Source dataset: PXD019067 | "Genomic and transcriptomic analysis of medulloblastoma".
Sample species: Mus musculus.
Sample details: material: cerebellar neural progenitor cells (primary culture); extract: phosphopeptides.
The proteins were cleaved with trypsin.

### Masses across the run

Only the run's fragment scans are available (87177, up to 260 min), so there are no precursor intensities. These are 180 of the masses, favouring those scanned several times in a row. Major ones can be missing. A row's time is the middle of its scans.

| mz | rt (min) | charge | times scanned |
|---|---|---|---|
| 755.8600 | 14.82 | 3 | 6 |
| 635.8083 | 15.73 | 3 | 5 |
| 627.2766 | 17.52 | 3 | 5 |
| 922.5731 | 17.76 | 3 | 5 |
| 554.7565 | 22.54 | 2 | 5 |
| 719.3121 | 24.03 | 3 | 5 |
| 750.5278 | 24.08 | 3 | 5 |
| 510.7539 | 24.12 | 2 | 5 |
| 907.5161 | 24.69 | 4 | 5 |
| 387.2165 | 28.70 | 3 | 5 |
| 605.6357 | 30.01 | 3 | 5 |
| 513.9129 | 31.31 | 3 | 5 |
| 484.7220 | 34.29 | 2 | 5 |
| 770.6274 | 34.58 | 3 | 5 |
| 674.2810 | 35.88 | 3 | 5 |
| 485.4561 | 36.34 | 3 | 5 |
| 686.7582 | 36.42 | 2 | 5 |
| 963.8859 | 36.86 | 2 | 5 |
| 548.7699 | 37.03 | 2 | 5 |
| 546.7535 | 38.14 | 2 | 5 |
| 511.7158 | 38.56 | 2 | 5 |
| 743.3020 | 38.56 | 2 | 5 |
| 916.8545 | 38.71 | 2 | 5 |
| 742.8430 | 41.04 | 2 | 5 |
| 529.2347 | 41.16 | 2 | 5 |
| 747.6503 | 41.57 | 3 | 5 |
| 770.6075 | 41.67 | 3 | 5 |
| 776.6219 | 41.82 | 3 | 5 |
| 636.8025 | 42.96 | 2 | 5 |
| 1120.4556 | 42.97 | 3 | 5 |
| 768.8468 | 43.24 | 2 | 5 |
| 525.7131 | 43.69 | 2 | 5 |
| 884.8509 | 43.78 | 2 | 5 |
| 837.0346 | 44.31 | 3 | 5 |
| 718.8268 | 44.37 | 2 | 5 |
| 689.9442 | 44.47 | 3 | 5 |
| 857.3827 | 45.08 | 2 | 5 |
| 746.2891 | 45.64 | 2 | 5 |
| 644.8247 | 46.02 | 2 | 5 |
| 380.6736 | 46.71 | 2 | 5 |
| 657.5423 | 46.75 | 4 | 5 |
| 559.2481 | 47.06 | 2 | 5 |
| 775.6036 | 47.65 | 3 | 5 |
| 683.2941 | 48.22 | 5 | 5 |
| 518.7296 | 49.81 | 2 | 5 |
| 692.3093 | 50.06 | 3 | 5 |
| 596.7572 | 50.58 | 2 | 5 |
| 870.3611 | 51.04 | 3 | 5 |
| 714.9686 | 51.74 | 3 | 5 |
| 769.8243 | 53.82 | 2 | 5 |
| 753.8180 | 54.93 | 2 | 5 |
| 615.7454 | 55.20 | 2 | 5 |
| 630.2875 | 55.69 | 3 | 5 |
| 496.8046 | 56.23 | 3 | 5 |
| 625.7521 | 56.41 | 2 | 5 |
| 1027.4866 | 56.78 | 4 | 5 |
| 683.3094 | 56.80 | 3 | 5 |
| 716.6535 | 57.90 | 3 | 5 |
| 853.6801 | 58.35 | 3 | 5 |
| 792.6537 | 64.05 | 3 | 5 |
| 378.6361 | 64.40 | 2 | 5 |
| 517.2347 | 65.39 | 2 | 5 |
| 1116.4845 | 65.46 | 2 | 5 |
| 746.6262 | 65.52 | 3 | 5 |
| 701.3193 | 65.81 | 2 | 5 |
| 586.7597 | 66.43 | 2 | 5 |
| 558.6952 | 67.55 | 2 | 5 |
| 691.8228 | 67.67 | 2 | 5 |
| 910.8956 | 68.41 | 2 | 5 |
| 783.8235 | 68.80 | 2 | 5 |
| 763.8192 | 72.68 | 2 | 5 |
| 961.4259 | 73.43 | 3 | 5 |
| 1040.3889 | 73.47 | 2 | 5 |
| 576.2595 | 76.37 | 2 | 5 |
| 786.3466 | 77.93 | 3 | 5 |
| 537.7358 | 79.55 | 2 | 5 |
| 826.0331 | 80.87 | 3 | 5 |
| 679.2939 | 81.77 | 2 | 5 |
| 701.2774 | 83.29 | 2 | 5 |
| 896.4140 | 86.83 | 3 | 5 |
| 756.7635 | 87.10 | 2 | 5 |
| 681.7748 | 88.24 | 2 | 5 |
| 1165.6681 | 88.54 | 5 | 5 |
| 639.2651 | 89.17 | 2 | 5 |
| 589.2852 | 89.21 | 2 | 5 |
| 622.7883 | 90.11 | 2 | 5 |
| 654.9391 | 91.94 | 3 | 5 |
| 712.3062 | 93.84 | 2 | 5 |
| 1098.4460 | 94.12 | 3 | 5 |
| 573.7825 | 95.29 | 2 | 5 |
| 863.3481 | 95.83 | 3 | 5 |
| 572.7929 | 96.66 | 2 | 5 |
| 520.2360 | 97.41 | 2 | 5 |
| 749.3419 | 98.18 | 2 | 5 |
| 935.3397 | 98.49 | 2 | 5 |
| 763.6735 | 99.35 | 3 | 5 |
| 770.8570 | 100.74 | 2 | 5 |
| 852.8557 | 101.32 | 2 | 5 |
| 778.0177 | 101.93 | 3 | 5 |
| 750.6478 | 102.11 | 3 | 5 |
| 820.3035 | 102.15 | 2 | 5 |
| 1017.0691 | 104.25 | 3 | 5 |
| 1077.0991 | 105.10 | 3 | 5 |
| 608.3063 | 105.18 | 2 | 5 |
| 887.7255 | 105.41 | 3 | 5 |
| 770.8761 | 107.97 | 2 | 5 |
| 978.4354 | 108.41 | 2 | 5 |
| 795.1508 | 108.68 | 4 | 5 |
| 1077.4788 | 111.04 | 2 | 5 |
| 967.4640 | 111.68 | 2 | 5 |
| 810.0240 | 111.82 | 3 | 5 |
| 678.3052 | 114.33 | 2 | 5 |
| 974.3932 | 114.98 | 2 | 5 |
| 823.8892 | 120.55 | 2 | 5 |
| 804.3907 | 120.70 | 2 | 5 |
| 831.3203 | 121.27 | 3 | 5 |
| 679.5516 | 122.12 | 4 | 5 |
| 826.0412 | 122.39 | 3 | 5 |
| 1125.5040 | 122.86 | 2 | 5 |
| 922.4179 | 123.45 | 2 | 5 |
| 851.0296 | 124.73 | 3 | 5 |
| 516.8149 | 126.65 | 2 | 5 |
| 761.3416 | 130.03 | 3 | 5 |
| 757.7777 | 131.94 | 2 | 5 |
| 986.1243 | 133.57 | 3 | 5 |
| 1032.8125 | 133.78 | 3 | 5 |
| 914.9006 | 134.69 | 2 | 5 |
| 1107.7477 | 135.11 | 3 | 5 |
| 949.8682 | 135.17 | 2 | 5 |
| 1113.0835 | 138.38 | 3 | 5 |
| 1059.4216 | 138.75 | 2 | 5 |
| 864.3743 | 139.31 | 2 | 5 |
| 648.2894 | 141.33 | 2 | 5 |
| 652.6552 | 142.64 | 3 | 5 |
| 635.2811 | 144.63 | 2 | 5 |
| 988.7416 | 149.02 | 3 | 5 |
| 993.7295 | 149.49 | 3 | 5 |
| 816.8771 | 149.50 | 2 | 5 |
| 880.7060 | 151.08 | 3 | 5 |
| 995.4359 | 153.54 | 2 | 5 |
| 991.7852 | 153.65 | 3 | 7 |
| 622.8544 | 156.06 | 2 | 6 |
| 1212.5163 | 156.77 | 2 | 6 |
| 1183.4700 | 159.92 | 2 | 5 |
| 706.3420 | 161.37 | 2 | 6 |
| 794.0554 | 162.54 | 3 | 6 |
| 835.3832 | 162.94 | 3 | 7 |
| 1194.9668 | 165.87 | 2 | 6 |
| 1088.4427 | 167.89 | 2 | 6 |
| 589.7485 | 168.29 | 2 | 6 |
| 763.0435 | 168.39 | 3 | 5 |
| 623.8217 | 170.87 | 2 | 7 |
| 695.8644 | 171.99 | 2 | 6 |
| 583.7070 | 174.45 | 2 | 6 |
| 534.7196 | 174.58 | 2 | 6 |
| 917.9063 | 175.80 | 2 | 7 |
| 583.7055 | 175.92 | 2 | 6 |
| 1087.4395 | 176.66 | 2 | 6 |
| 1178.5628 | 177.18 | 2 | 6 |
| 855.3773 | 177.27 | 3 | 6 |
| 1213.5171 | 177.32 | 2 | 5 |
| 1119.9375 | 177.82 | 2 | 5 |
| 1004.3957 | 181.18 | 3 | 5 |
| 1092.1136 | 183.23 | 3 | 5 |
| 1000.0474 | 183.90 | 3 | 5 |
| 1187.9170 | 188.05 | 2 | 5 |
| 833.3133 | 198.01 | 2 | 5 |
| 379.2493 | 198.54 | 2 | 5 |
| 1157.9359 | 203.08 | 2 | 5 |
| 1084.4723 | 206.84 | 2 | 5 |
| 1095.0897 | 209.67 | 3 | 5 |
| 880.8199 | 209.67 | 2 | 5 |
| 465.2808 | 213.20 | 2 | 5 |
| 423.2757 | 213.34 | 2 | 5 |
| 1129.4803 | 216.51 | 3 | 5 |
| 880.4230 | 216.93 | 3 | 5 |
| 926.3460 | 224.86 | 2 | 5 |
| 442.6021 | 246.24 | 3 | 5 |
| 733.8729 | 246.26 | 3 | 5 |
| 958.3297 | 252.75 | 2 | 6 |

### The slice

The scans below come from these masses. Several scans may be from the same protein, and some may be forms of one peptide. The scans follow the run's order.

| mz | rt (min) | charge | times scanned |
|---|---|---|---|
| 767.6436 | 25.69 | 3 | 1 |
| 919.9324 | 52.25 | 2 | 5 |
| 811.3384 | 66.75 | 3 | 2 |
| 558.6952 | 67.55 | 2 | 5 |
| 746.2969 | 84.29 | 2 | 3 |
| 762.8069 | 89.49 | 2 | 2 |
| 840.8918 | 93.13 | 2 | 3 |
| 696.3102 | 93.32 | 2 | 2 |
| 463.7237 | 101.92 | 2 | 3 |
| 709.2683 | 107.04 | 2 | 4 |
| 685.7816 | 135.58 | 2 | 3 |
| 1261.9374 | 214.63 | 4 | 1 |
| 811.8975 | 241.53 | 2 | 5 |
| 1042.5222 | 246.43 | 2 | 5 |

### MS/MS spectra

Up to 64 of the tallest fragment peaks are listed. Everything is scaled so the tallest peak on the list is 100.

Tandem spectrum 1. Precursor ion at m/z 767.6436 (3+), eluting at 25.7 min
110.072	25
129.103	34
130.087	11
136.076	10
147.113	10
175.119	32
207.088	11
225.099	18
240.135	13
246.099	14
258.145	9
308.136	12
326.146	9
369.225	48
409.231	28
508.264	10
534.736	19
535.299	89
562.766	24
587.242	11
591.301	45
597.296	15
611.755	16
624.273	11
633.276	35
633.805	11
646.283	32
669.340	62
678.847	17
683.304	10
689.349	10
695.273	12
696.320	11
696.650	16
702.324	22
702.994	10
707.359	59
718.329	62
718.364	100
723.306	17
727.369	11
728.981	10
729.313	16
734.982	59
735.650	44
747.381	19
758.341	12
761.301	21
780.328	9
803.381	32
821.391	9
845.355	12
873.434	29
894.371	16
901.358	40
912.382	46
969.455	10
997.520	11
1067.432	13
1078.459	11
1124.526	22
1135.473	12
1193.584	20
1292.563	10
Peaks accounted for:
| m/z | ion |
|---|---|
| 110.072 | Imm-H |
| 175.119 | y1 |
| 207.088 | b2-H2O |
| 225.099 | b2 |
| 308.136 | b3-H2O |
| 326.146 | b3 |
| 409.231 | y3 |
| 534.736 | y9++ |
| 587.242 | int PSNSSN |
| 624.273 | b6 |
| 646.283 | y12-H3PO4++ |
| 689.349 | y6-H2O |
| 695.273 | y12++ |
| 707.359 | y6 |
| 734.982 | p-H3PO4+++ |
| 780.328 | b8-H2O |
| 873.434 | y8-H3PO4 |
| 894.371 | b9-H2O |
| 912.382 | b9 |
| 1078.459 | b11-H3PO4 |
| 1135.473 | b12-H3PO4 |
Candidate peptides:
1. HSTPSNSSNPS(ph)GPPS(ph)PNSPHR	0.95

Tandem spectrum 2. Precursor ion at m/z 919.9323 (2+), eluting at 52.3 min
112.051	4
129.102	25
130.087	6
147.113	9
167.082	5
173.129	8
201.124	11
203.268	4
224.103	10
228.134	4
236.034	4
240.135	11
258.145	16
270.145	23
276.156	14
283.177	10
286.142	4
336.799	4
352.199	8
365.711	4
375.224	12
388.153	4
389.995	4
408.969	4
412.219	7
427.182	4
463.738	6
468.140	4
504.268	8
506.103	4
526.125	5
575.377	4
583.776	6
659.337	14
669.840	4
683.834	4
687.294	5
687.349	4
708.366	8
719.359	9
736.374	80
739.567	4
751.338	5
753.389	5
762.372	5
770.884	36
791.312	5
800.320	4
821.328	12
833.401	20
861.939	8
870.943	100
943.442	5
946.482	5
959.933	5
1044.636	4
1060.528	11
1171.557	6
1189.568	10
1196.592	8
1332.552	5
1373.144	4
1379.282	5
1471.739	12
Peaks accounted for:
| m/z | ion |
|---|---|
| 129.102 | y1-H2O |
| 130.087 | y1-NH3 |
| 147.113 | y1 |
| 173.129 | a2 |
| 201.124 | b2 |
| 228.134 | int NI |
| 258.145 | y2-H2O |
| 270.145 | b3-H3PO4 |
| 276.156 | y2 |
| 283.177 | int PGK |
| 375.224 | y3 |
| 412.219 | int PGKE |
| 504.268 | y4 |
| 659.337 | y11++ |
| 683.834 | b13-H3PO4++ |
| 719.359 | y6 |
| 736.374 | y13++ |
| 770.884 | y14-H3PO4++ |
| 833.401 | y7 |
| 870.943 | p-H3PO4++ |
| 946.482 | y8 |
| 1060.528 | y9 |
| 1171.557 | y10-H2O |
| 1189.568 | y10 |
| 1471.739 | y13 |
Candidate peptides:
1. SLS(ph)PGKENINSQEVEK	0.99

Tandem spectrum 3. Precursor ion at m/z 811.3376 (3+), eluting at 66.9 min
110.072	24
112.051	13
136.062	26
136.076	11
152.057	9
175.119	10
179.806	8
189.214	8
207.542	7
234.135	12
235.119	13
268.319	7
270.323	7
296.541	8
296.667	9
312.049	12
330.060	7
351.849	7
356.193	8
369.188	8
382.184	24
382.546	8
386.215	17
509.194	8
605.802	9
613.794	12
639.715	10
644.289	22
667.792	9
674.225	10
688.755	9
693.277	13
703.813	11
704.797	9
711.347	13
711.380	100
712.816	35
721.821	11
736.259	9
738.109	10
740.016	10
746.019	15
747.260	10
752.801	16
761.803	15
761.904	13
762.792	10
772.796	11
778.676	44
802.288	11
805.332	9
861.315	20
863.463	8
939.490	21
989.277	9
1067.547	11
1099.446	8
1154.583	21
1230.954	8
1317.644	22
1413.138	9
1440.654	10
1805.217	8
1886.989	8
Peaks accounted for:
| m/z | ion |
|---|---|
| 110.072 | Imm-H |
| 136.076 | Imm-Y |
| 175.119 | y1 |
| 356.193 | y6++ |
| 369.188 | y3-NH3 |
| 386.215 | y3 |
| 509.194 | b9-H3PO4++ |
| 639.715 | b10++ |
| 674.225 | b11-H2O++ |
| 711.380 | y6 |
| 747.260 | b12++ |
| 762.792 | b13-H3PO4++ |
| 778.676 | p-H3PO4+++ |
| 805.332 | p-H2O+++ |
| 861.315 | b14++ |
| 939.490 | y8 |
| 1067.547 | y9 |
| 1154.583 | y10 |
| 1317.644 | y11 |
Candidate peptides:
1. S(ph)RSS(ph)PSTDHYSQEVPVEPNR	0.30
2. SRS(ph)S(ph)PSTDHYSQEVPVEPNR	0.10
3. SRSS(ph)PS(ph)TDHYSQEVPVEPNR	0.10
4. S(ph)RS(ph)SPSTDHYSQEVPVEPNR	0.10
These differ only in where the modification sits.

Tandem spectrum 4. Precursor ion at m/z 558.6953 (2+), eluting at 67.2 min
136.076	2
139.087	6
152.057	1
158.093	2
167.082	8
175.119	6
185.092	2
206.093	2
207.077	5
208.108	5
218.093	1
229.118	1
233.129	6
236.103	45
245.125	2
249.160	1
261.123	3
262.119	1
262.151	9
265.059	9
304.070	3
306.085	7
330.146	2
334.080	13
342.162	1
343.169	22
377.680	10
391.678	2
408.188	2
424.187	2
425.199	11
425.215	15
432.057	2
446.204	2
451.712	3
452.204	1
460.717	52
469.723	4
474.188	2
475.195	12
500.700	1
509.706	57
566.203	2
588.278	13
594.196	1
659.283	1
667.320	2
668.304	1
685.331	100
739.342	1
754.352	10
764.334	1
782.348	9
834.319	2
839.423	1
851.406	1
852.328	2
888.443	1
Peaks accounted for:
| m/z | ion |
|---|---|
| 136.076 | Imm-Y |
| 158.093 | y1-NH3 |
| 167.082 | b2-H3PO4 |
| 175.119 | y1 |
| 233.129 | int PY-CO |
| 245.125 | y2-NH3 |
| 261.123 | int PY |
| 262.151 | y2 |
| 265.059 | b2 |
| 334.080 | b3-H3PO4 |
| 343.169 | y5++ |
| 377.680 | y6-H3PO4++ |
| 408.188 | y3-NH3 |
| 424.187 | int PYY |
| 425.215 | y3 |
| 432.057 | b3 |
| 475.195 | y7++ |
| 509.706 | p-H3PO4++ |
| 588.278 | y4 |
| 594.196 | b5-H3PO4 |
| 667.320 | y5-H2O |
| 668.304 | y5-NH3 |
| 685.331 | y5 |
| 754.352 | y6-H3PO4 |
| 834.319 | y6-H2O |
| 851.406 | y7-H3PO4 |
| 852.328 | y6 |
Candidate peptides:
1. S(ph)PS(ph)PYYSR	0.99

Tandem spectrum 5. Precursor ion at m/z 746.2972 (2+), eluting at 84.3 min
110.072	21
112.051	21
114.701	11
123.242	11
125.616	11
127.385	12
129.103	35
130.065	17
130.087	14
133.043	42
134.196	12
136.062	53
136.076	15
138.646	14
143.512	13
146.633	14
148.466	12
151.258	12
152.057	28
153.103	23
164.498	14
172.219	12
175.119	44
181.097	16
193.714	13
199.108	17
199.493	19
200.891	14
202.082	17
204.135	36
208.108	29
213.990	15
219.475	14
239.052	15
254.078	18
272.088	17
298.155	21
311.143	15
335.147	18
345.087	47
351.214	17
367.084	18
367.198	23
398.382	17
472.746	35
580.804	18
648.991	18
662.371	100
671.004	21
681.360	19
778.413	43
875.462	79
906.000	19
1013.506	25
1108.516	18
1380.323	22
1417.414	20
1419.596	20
Peaks accounted for:
| m/z | ion |
|---|---|
| 129.103 | y1-H2O |
| 130.087 | y1-NH3 |
| 133.043 | Imm-C(cam) |
| 136.076 | Imm-Y |
| 204.135 | y2 |
| 345.087 | b3-H2O |
| 367.198 | y3 |
| 472.746 | y9-H3PO4++ |
| 681.360 | y6 |
| 778.413 | y7 |
| 875.462 | y8 |
Candidate peptides:
1. DSC(cam)SS(ph)PPSLNYGK	0.85
2. DSC(cam)S(ph)SPPSLNYGK	0.10
These differ only in where the modification sits.

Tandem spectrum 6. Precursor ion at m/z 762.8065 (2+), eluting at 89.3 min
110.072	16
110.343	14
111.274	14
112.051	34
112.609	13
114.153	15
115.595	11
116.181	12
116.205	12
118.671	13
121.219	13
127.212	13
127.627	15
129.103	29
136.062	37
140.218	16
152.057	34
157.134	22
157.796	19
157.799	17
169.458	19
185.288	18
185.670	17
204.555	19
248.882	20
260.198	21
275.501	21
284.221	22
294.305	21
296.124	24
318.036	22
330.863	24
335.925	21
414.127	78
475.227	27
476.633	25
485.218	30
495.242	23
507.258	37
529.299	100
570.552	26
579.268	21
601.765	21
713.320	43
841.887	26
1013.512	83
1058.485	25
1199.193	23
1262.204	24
Peaks accounted for:
| m/z | ion |
|---|---|
| 129.103 | y1-H2O |
| 260.198 | y2 |
| 414.127 | b5-H3PO4 |
| 485.218 | int PGAC(cam)V |
| 507.258 | y10++ |
| 529.299 | y5 |
| 1013.512 | y10 |
Candidate peptides:
1. GS(ph)DGDPGAC(cam)VPGDLK	0.60

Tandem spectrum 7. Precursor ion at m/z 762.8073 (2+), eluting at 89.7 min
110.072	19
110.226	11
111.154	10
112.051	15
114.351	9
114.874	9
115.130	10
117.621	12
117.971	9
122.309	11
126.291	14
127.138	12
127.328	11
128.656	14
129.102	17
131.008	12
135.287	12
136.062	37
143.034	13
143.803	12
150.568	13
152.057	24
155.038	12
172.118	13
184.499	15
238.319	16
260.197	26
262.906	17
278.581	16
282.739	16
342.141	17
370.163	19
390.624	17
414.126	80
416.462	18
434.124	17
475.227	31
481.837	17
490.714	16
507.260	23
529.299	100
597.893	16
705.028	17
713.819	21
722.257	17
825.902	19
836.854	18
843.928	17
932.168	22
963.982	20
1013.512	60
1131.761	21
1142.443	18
Peaks accounted for:
| m/z | ion |
|---|---|
| 129.102 | y1-H2O |
| 260.197 | y2 |
| 414.126 | b5-H3PO4 |
| 507.260 | y10++ |
| 529.299 | y5 |
| 713.819 | p-H3PO4++ |
| 1013.512 | y10 |
Candidate peptides:
1. GS(ph)DGDPGAC(cam)VPGDLK	0.60

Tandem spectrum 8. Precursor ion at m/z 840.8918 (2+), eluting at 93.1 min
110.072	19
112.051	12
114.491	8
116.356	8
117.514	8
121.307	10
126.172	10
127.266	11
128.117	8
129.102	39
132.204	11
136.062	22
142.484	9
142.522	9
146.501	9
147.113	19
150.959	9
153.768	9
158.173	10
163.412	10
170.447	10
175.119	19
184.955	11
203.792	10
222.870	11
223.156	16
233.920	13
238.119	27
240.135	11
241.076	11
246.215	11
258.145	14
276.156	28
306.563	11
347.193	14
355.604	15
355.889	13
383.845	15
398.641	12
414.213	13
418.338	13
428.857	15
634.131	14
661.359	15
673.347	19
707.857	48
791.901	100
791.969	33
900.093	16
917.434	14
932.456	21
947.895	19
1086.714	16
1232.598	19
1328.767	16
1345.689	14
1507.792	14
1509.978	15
Peaks accounted for:
| m/z | ion |
|---|---|
| 129.102 | y1-H2O |
| 147.113 | y1 |
| 238.119 | b3-H3PO4 |
| 258.145 | y2-H2O |
| 276.156 | y2 |
| 347.193 | y3 |
| 673.347 | y12++ |
| 707.857 | y13-H3PO4++ |
| 791.901 | p-H3PO4++ |
| 932.456 | y8 |
| 1232.598 | y11 |
| 1345.689 | y12 |
Candidate peptides:
1. APS(ph)IDGKEDLDLAEK	0.99

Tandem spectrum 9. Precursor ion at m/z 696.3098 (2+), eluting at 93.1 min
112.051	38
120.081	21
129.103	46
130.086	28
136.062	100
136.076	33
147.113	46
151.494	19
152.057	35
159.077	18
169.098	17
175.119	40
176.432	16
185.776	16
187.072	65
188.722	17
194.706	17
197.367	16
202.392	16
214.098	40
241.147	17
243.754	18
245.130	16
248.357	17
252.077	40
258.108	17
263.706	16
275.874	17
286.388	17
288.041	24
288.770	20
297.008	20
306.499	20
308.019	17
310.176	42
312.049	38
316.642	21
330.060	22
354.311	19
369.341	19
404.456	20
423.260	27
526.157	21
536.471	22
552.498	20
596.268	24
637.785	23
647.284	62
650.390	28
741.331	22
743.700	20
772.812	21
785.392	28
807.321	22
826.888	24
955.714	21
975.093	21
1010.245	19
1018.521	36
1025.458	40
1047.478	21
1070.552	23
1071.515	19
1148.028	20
Peaks accounted for:
| m/z | ion |
|---|---|
| 129.103 | y1-H2O |
| 130.086 | y1-NH3 |
| 136.076 | Imm-Y |
| 147.113 | y1 |
| 159.077 | a2 |
| 187.072 | b2 |
| 258.108 | b3 |
| 310.176 | y2 |
| 423.260 | y3 |
| 650.390 | y5 |
| 1047.478 | y8 |
Candidate peptides:
1. ADASS(ph)TENILYK	0.85
2. ADASST(ph)ENILYK	0.10
These differ only in where the modification sits.

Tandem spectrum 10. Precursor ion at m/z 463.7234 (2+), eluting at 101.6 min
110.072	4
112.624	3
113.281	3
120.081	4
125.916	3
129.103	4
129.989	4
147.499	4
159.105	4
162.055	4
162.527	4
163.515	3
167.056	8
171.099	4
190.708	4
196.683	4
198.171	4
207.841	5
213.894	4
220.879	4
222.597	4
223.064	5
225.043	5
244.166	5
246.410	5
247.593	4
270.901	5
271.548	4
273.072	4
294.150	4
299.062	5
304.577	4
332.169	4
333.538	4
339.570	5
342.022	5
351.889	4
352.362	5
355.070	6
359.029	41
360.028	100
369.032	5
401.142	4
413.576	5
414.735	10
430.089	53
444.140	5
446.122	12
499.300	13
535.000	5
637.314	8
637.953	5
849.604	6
Peaks accounted for: no ion series assigned
Candidate peptides: no peptide assigned

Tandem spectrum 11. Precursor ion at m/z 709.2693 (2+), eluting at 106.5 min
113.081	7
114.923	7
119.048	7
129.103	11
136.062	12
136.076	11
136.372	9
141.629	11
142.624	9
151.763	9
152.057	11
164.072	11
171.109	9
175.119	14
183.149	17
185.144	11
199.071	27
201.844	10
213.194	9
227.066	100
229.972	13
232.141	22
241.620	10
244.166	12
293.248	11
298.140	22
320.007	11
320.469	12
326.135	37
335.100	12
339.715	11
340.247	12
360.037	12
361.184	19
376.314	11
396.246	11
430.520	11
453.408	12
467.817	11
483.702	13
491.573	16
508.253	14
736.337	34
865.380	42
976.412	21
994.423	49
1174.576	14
Peaks accounted for:
| m/z | ion |
|---|---|
| 175.119 | y1 |
| 227.066 | b2-H3PO4 |
| 232.141 | y2 |
| 326.135 | b3-H3PO4 |
| 361.184 | y3 |
| 508.253 | y4 |
| 736.337 | y6 |
| 865.380 | y7 |
| 976.412 | y8-H2O |
| 994.423 | y8 |
Candidate peptides:
1. (ac)-S(ph)DVEENNFEGR	0.99

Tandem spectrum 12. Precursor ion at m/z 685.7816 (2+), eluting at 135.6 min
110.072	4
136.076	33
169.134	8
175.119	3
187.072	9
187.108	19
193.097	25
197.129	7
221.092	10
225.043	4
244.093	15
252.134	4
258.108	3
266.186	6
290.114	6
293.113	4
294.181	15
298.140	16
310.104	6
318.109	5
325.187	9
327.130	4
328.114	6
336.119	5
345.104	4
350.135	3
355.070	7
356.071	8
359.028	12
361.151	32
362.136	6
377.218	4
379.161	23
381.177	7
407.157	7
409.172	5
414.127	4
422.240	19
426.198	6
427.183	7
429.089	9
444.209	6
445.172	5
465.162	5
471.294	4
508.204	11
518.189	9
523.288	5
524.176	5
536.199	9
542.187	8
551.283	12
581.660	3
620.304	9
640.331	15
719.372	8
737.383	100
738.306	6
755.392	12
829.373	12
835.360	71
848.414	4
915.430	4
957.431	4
Peaks accounted for:
| m/z | ion |
|---|---|
| 136.076 | Imm-Y |
| 169.134 | int PV-CO |
| 187.072 | b2 |
| 187.108 | y2-H3PO4 |
| 193.097 | int GY-CO |
| 197.129 | int PV |
| 221.092 | int GY |
| 244.093 | b3 |
| 258.108 | int QE |
| 293.113 | int YE |
| 294.181 | int PPV |
| 325.187 | int PVQ |
| 336.119 | int DGY |
| 350.135 | int GYE |
| 379.161 | a4 |
| 407.157 | b4 |
| 414.127 | y3 |
| 422.240 | int PPVQ |
| 444.209 | y4-H3PO4 |
| 465.162 | int DGYE |
| 508.204 | a5 |
| 518.189 | b5-H2O |
| 524.176 | y4-H2O |
| 536.199 | b5 |
| 542.187 | y4 |
| 551.283 | int PPVQE |
| 640.331 | y6-H3PO4 |
| 737.383 | y7-H3PO4 |
| 738.306 | y6 |
| 829.373 | b8 |
| 835.360 | y7 |
| 957.431 | b9 |
Candidate peptides:
1. ADGYEPPVQES(ph)V	0.99

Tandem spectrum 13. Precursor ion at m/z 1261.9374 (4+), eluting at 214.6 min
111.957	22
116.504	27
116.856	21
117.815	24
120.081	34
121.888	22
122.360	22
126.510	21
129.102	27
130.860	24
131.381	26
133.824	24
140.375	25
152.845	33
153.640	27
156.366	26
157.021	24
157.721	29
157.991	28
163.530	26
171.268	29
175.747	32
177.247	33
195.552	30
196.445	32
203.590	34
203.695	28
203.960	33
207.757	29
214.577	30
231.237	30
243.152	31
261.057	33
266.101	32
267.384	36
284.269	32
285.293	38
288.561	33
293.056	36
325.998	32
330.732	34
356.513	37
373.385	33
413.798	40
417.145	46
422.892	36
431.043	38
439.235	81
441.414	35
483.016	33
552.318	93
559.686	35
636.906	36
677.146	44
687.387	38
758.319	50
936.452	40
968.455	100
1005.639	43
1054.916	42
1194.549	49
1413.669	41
Peaks accounted for: no ion series assigned
Candidate peptides: no reliable match

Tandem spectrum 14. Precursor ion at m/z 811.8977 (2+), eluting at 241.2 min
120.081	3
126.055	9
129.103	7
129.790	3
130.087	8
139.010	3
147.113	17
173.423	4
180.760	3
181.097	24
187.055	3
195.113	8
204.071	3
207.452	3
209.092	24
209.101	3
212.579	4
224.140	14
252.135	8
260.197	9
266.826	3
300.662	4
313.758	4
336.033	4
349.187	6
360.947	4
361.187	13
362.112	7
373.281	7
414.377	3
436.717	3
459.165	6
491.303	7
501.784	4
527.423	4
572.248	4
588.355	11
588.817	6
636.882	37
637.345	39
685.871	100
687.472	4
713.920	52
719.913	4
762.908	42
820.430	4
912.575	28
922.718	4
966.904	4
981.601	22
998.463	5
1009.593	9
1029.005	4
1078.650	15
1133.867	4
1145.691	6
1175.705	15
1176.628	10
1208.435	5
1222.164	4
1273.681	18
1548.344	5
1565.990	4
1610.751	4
Peaks accounted for:
| m/z | ion |
|---|---|
| 129.103 | y1-H2O |
| 130.087 | y1-NH3 |
| 147.113 | y1 |
| 195.113 | int PP |
| 252.135 | b3-H3PO4 |
| 260.197 | y2 |
| 349.187 | b4-H3PO4 |
| 362.112 | int PPS(ph) |
| 373.281 | y3 |
| 459.165 | int PPPS(ph) |
| 491.303 | y9-H3PO4++ |
| 572.248 | int PPS(ph)PL |
| 588.355 | y11-H3PO4++ |
| 588.817 | y10++ |
| 636.882 | y12-H3PO4++ |
| 637.345 | y11++ |
| 685.871 | y12++ |
| 762.908 | p-H3PO4++ |
| 912.575 | y8 |
| 981.601 | y9-H3PO4 |
| 1078.650 | y10-H3PO4 |
| 1175.705 | y11-H3PO4 |
| 1176.628 | y10 |
| 1273.681 | y11 |
Candidate peptides:
1. AT(ph)PPPS(ph)PLLSELLK	0.98

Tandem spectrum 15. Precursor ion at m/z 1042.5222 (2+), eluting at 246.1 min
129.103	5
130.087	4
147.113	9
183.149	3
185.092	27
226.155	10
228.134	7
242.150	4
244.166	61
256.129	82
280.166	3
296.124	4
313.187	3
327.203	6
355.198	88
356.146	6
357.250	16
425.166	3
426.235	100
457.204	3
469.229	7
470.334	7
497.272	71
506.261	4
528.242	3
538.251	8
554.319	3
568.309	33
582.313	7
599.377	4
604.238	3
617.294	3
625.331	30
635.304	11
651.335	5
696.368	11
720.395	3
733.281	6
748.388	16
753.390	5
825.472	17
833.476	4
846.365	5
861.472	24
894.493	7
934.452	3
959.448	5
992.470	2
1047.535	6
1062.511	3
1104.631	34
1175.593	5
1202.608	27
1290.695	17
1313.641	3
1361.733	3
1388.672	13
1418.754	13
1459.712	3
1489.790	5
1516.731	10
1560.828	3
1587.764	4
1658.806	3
Peaks accounted for:
| m/z | ion |
|---|---|
| 129.103 | y1-H2O |
| 130.087 | y1-NH3 |
| 147.113 | y1 |
| 185.092 | b2 |
| 226.155 | y2-H2O |
| 228.134 | a3 |
| 242.150 | int AAV |
| 244.166 | y2 |
| 256.129 | b3 |
| 313.187 | int AAVA |
| 327.203 | a4 |
| 355.198 | b4 |
| 356.146 | int PEE |
| 357.250 | y3 |
| 426.235 | b5 |
| 469.229 | int PEEL |
| 470.334 | y4 |
| 497.272 | b6 |
| 568.309 | b7 |
| 582.313 | int PEELL |
| 599.377 | y5 |
| 604.238 | int PLS(ph)PE |
| 625.331 | b8 |
| 696.368 | b9 |
| 733.281 | int PLS(ph)PEE |
| 753.390 | b10 |
| 825.472 | y7 |
| 894.493 | y8-H3PO4 |
| 992.470 | y8 |
| 1104.631 | y10-H3PO4 |
| 1202.608 | y10 |
| 1290.695 | y12-H3PO4 |
| 1313.641 | y11-H2O |
| 1361.733 | y13-H3PO4 |
| 1388.672 | y12 |
| 1418.754 | y14-H3PO4 |
| 1459.712 | y13 |
| 1489.790 | y15-H3PO4 |
| 1516.731 | y14 |
| 1560.828 | y16-H3PO4 |
| 1587.764 | y15 |
| 1658.806 | y16 |
Candidate peptides:
1. (ac)-AAAVAAAGAGEPLS(ph)PEELLPK	0.99

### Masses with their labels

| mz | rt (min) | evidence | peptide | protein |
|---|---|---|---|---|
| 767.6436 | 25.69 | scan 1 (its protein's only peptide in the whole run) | HSTPSNSSNPS(ph)GPPS(ph)PNSPHR | Cdc42bpb (rests on one peptide) |
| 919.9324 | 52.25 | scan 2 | SLS(ph)PGKENINSQEVEK | Pnn |
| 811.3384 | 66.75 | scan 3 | S(ph)RSS(ph)PSTDHYSQEVPVEPNR (only a guess) | Shroom2, if the peptide is right |
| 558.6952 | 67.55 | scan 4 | S(ph)PS(ph)PYYSR | Tra2a (or a close relative) |
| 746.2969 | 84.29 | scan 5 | DSC(cam)SS(ph)PPSLNYGK (site uncertain) | Shroom2 |
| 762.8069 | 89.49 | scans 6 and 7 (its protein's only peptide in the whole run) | GS(ph)DGDPGAC(cam)VPGDLK (uncertain) | Rsbn1, if the peptide is right (rests on one peptide) |
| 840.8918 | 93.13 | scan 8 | APS(ph)IDGKEDLDLAEK | Brd8 |
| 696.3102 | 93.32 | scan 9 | ADASS(ph)TENILYK (site uncertain) | Shroom2 |
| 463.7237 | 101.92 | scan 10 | unlabelled | - |
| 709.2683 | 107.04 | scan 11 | (ac)-S(ph)DVEENNFEGR | Tra2a |
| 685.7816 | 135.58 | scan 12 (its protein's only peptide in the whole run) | ADGYEPPVQES(ph)V | Rps3a (rests on one peptide) |
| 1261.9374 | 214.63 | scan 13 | unlabelled | - |
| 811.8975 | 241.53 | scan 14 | AT(ph)PPPS(ph)PLLSELLK | Brd8 |
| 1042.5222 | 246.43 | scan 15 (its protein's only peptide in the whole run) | (ac)-AAAVAAAGAGEPLS(ph)PEELLPK | Tomm22 (rests on one peptide) |

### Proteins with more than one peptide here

- Scans 4 and 11: 2 peptides of Transformer-2 protein homolog alpha (Tra2a, Q6PFR5). These scans cover residues 2-12 and 259-266 of its 281 residues. 1 of the peptides could also come from a close relative.
- Scans 5 and 9: 2 peptides of Protein Shroom2 (Shroom2, A2ALU4). These scans cover residues 232-243 and 1161-1173 of its 1481 residues. Scan 3 may belong here too.
- Scans 8 and 14: 2 peptides of Bromodomain-containing protein 8 (Brd8, Q8R3B7). These scans cover residues 263-276 and 458-472 of its 951 residues.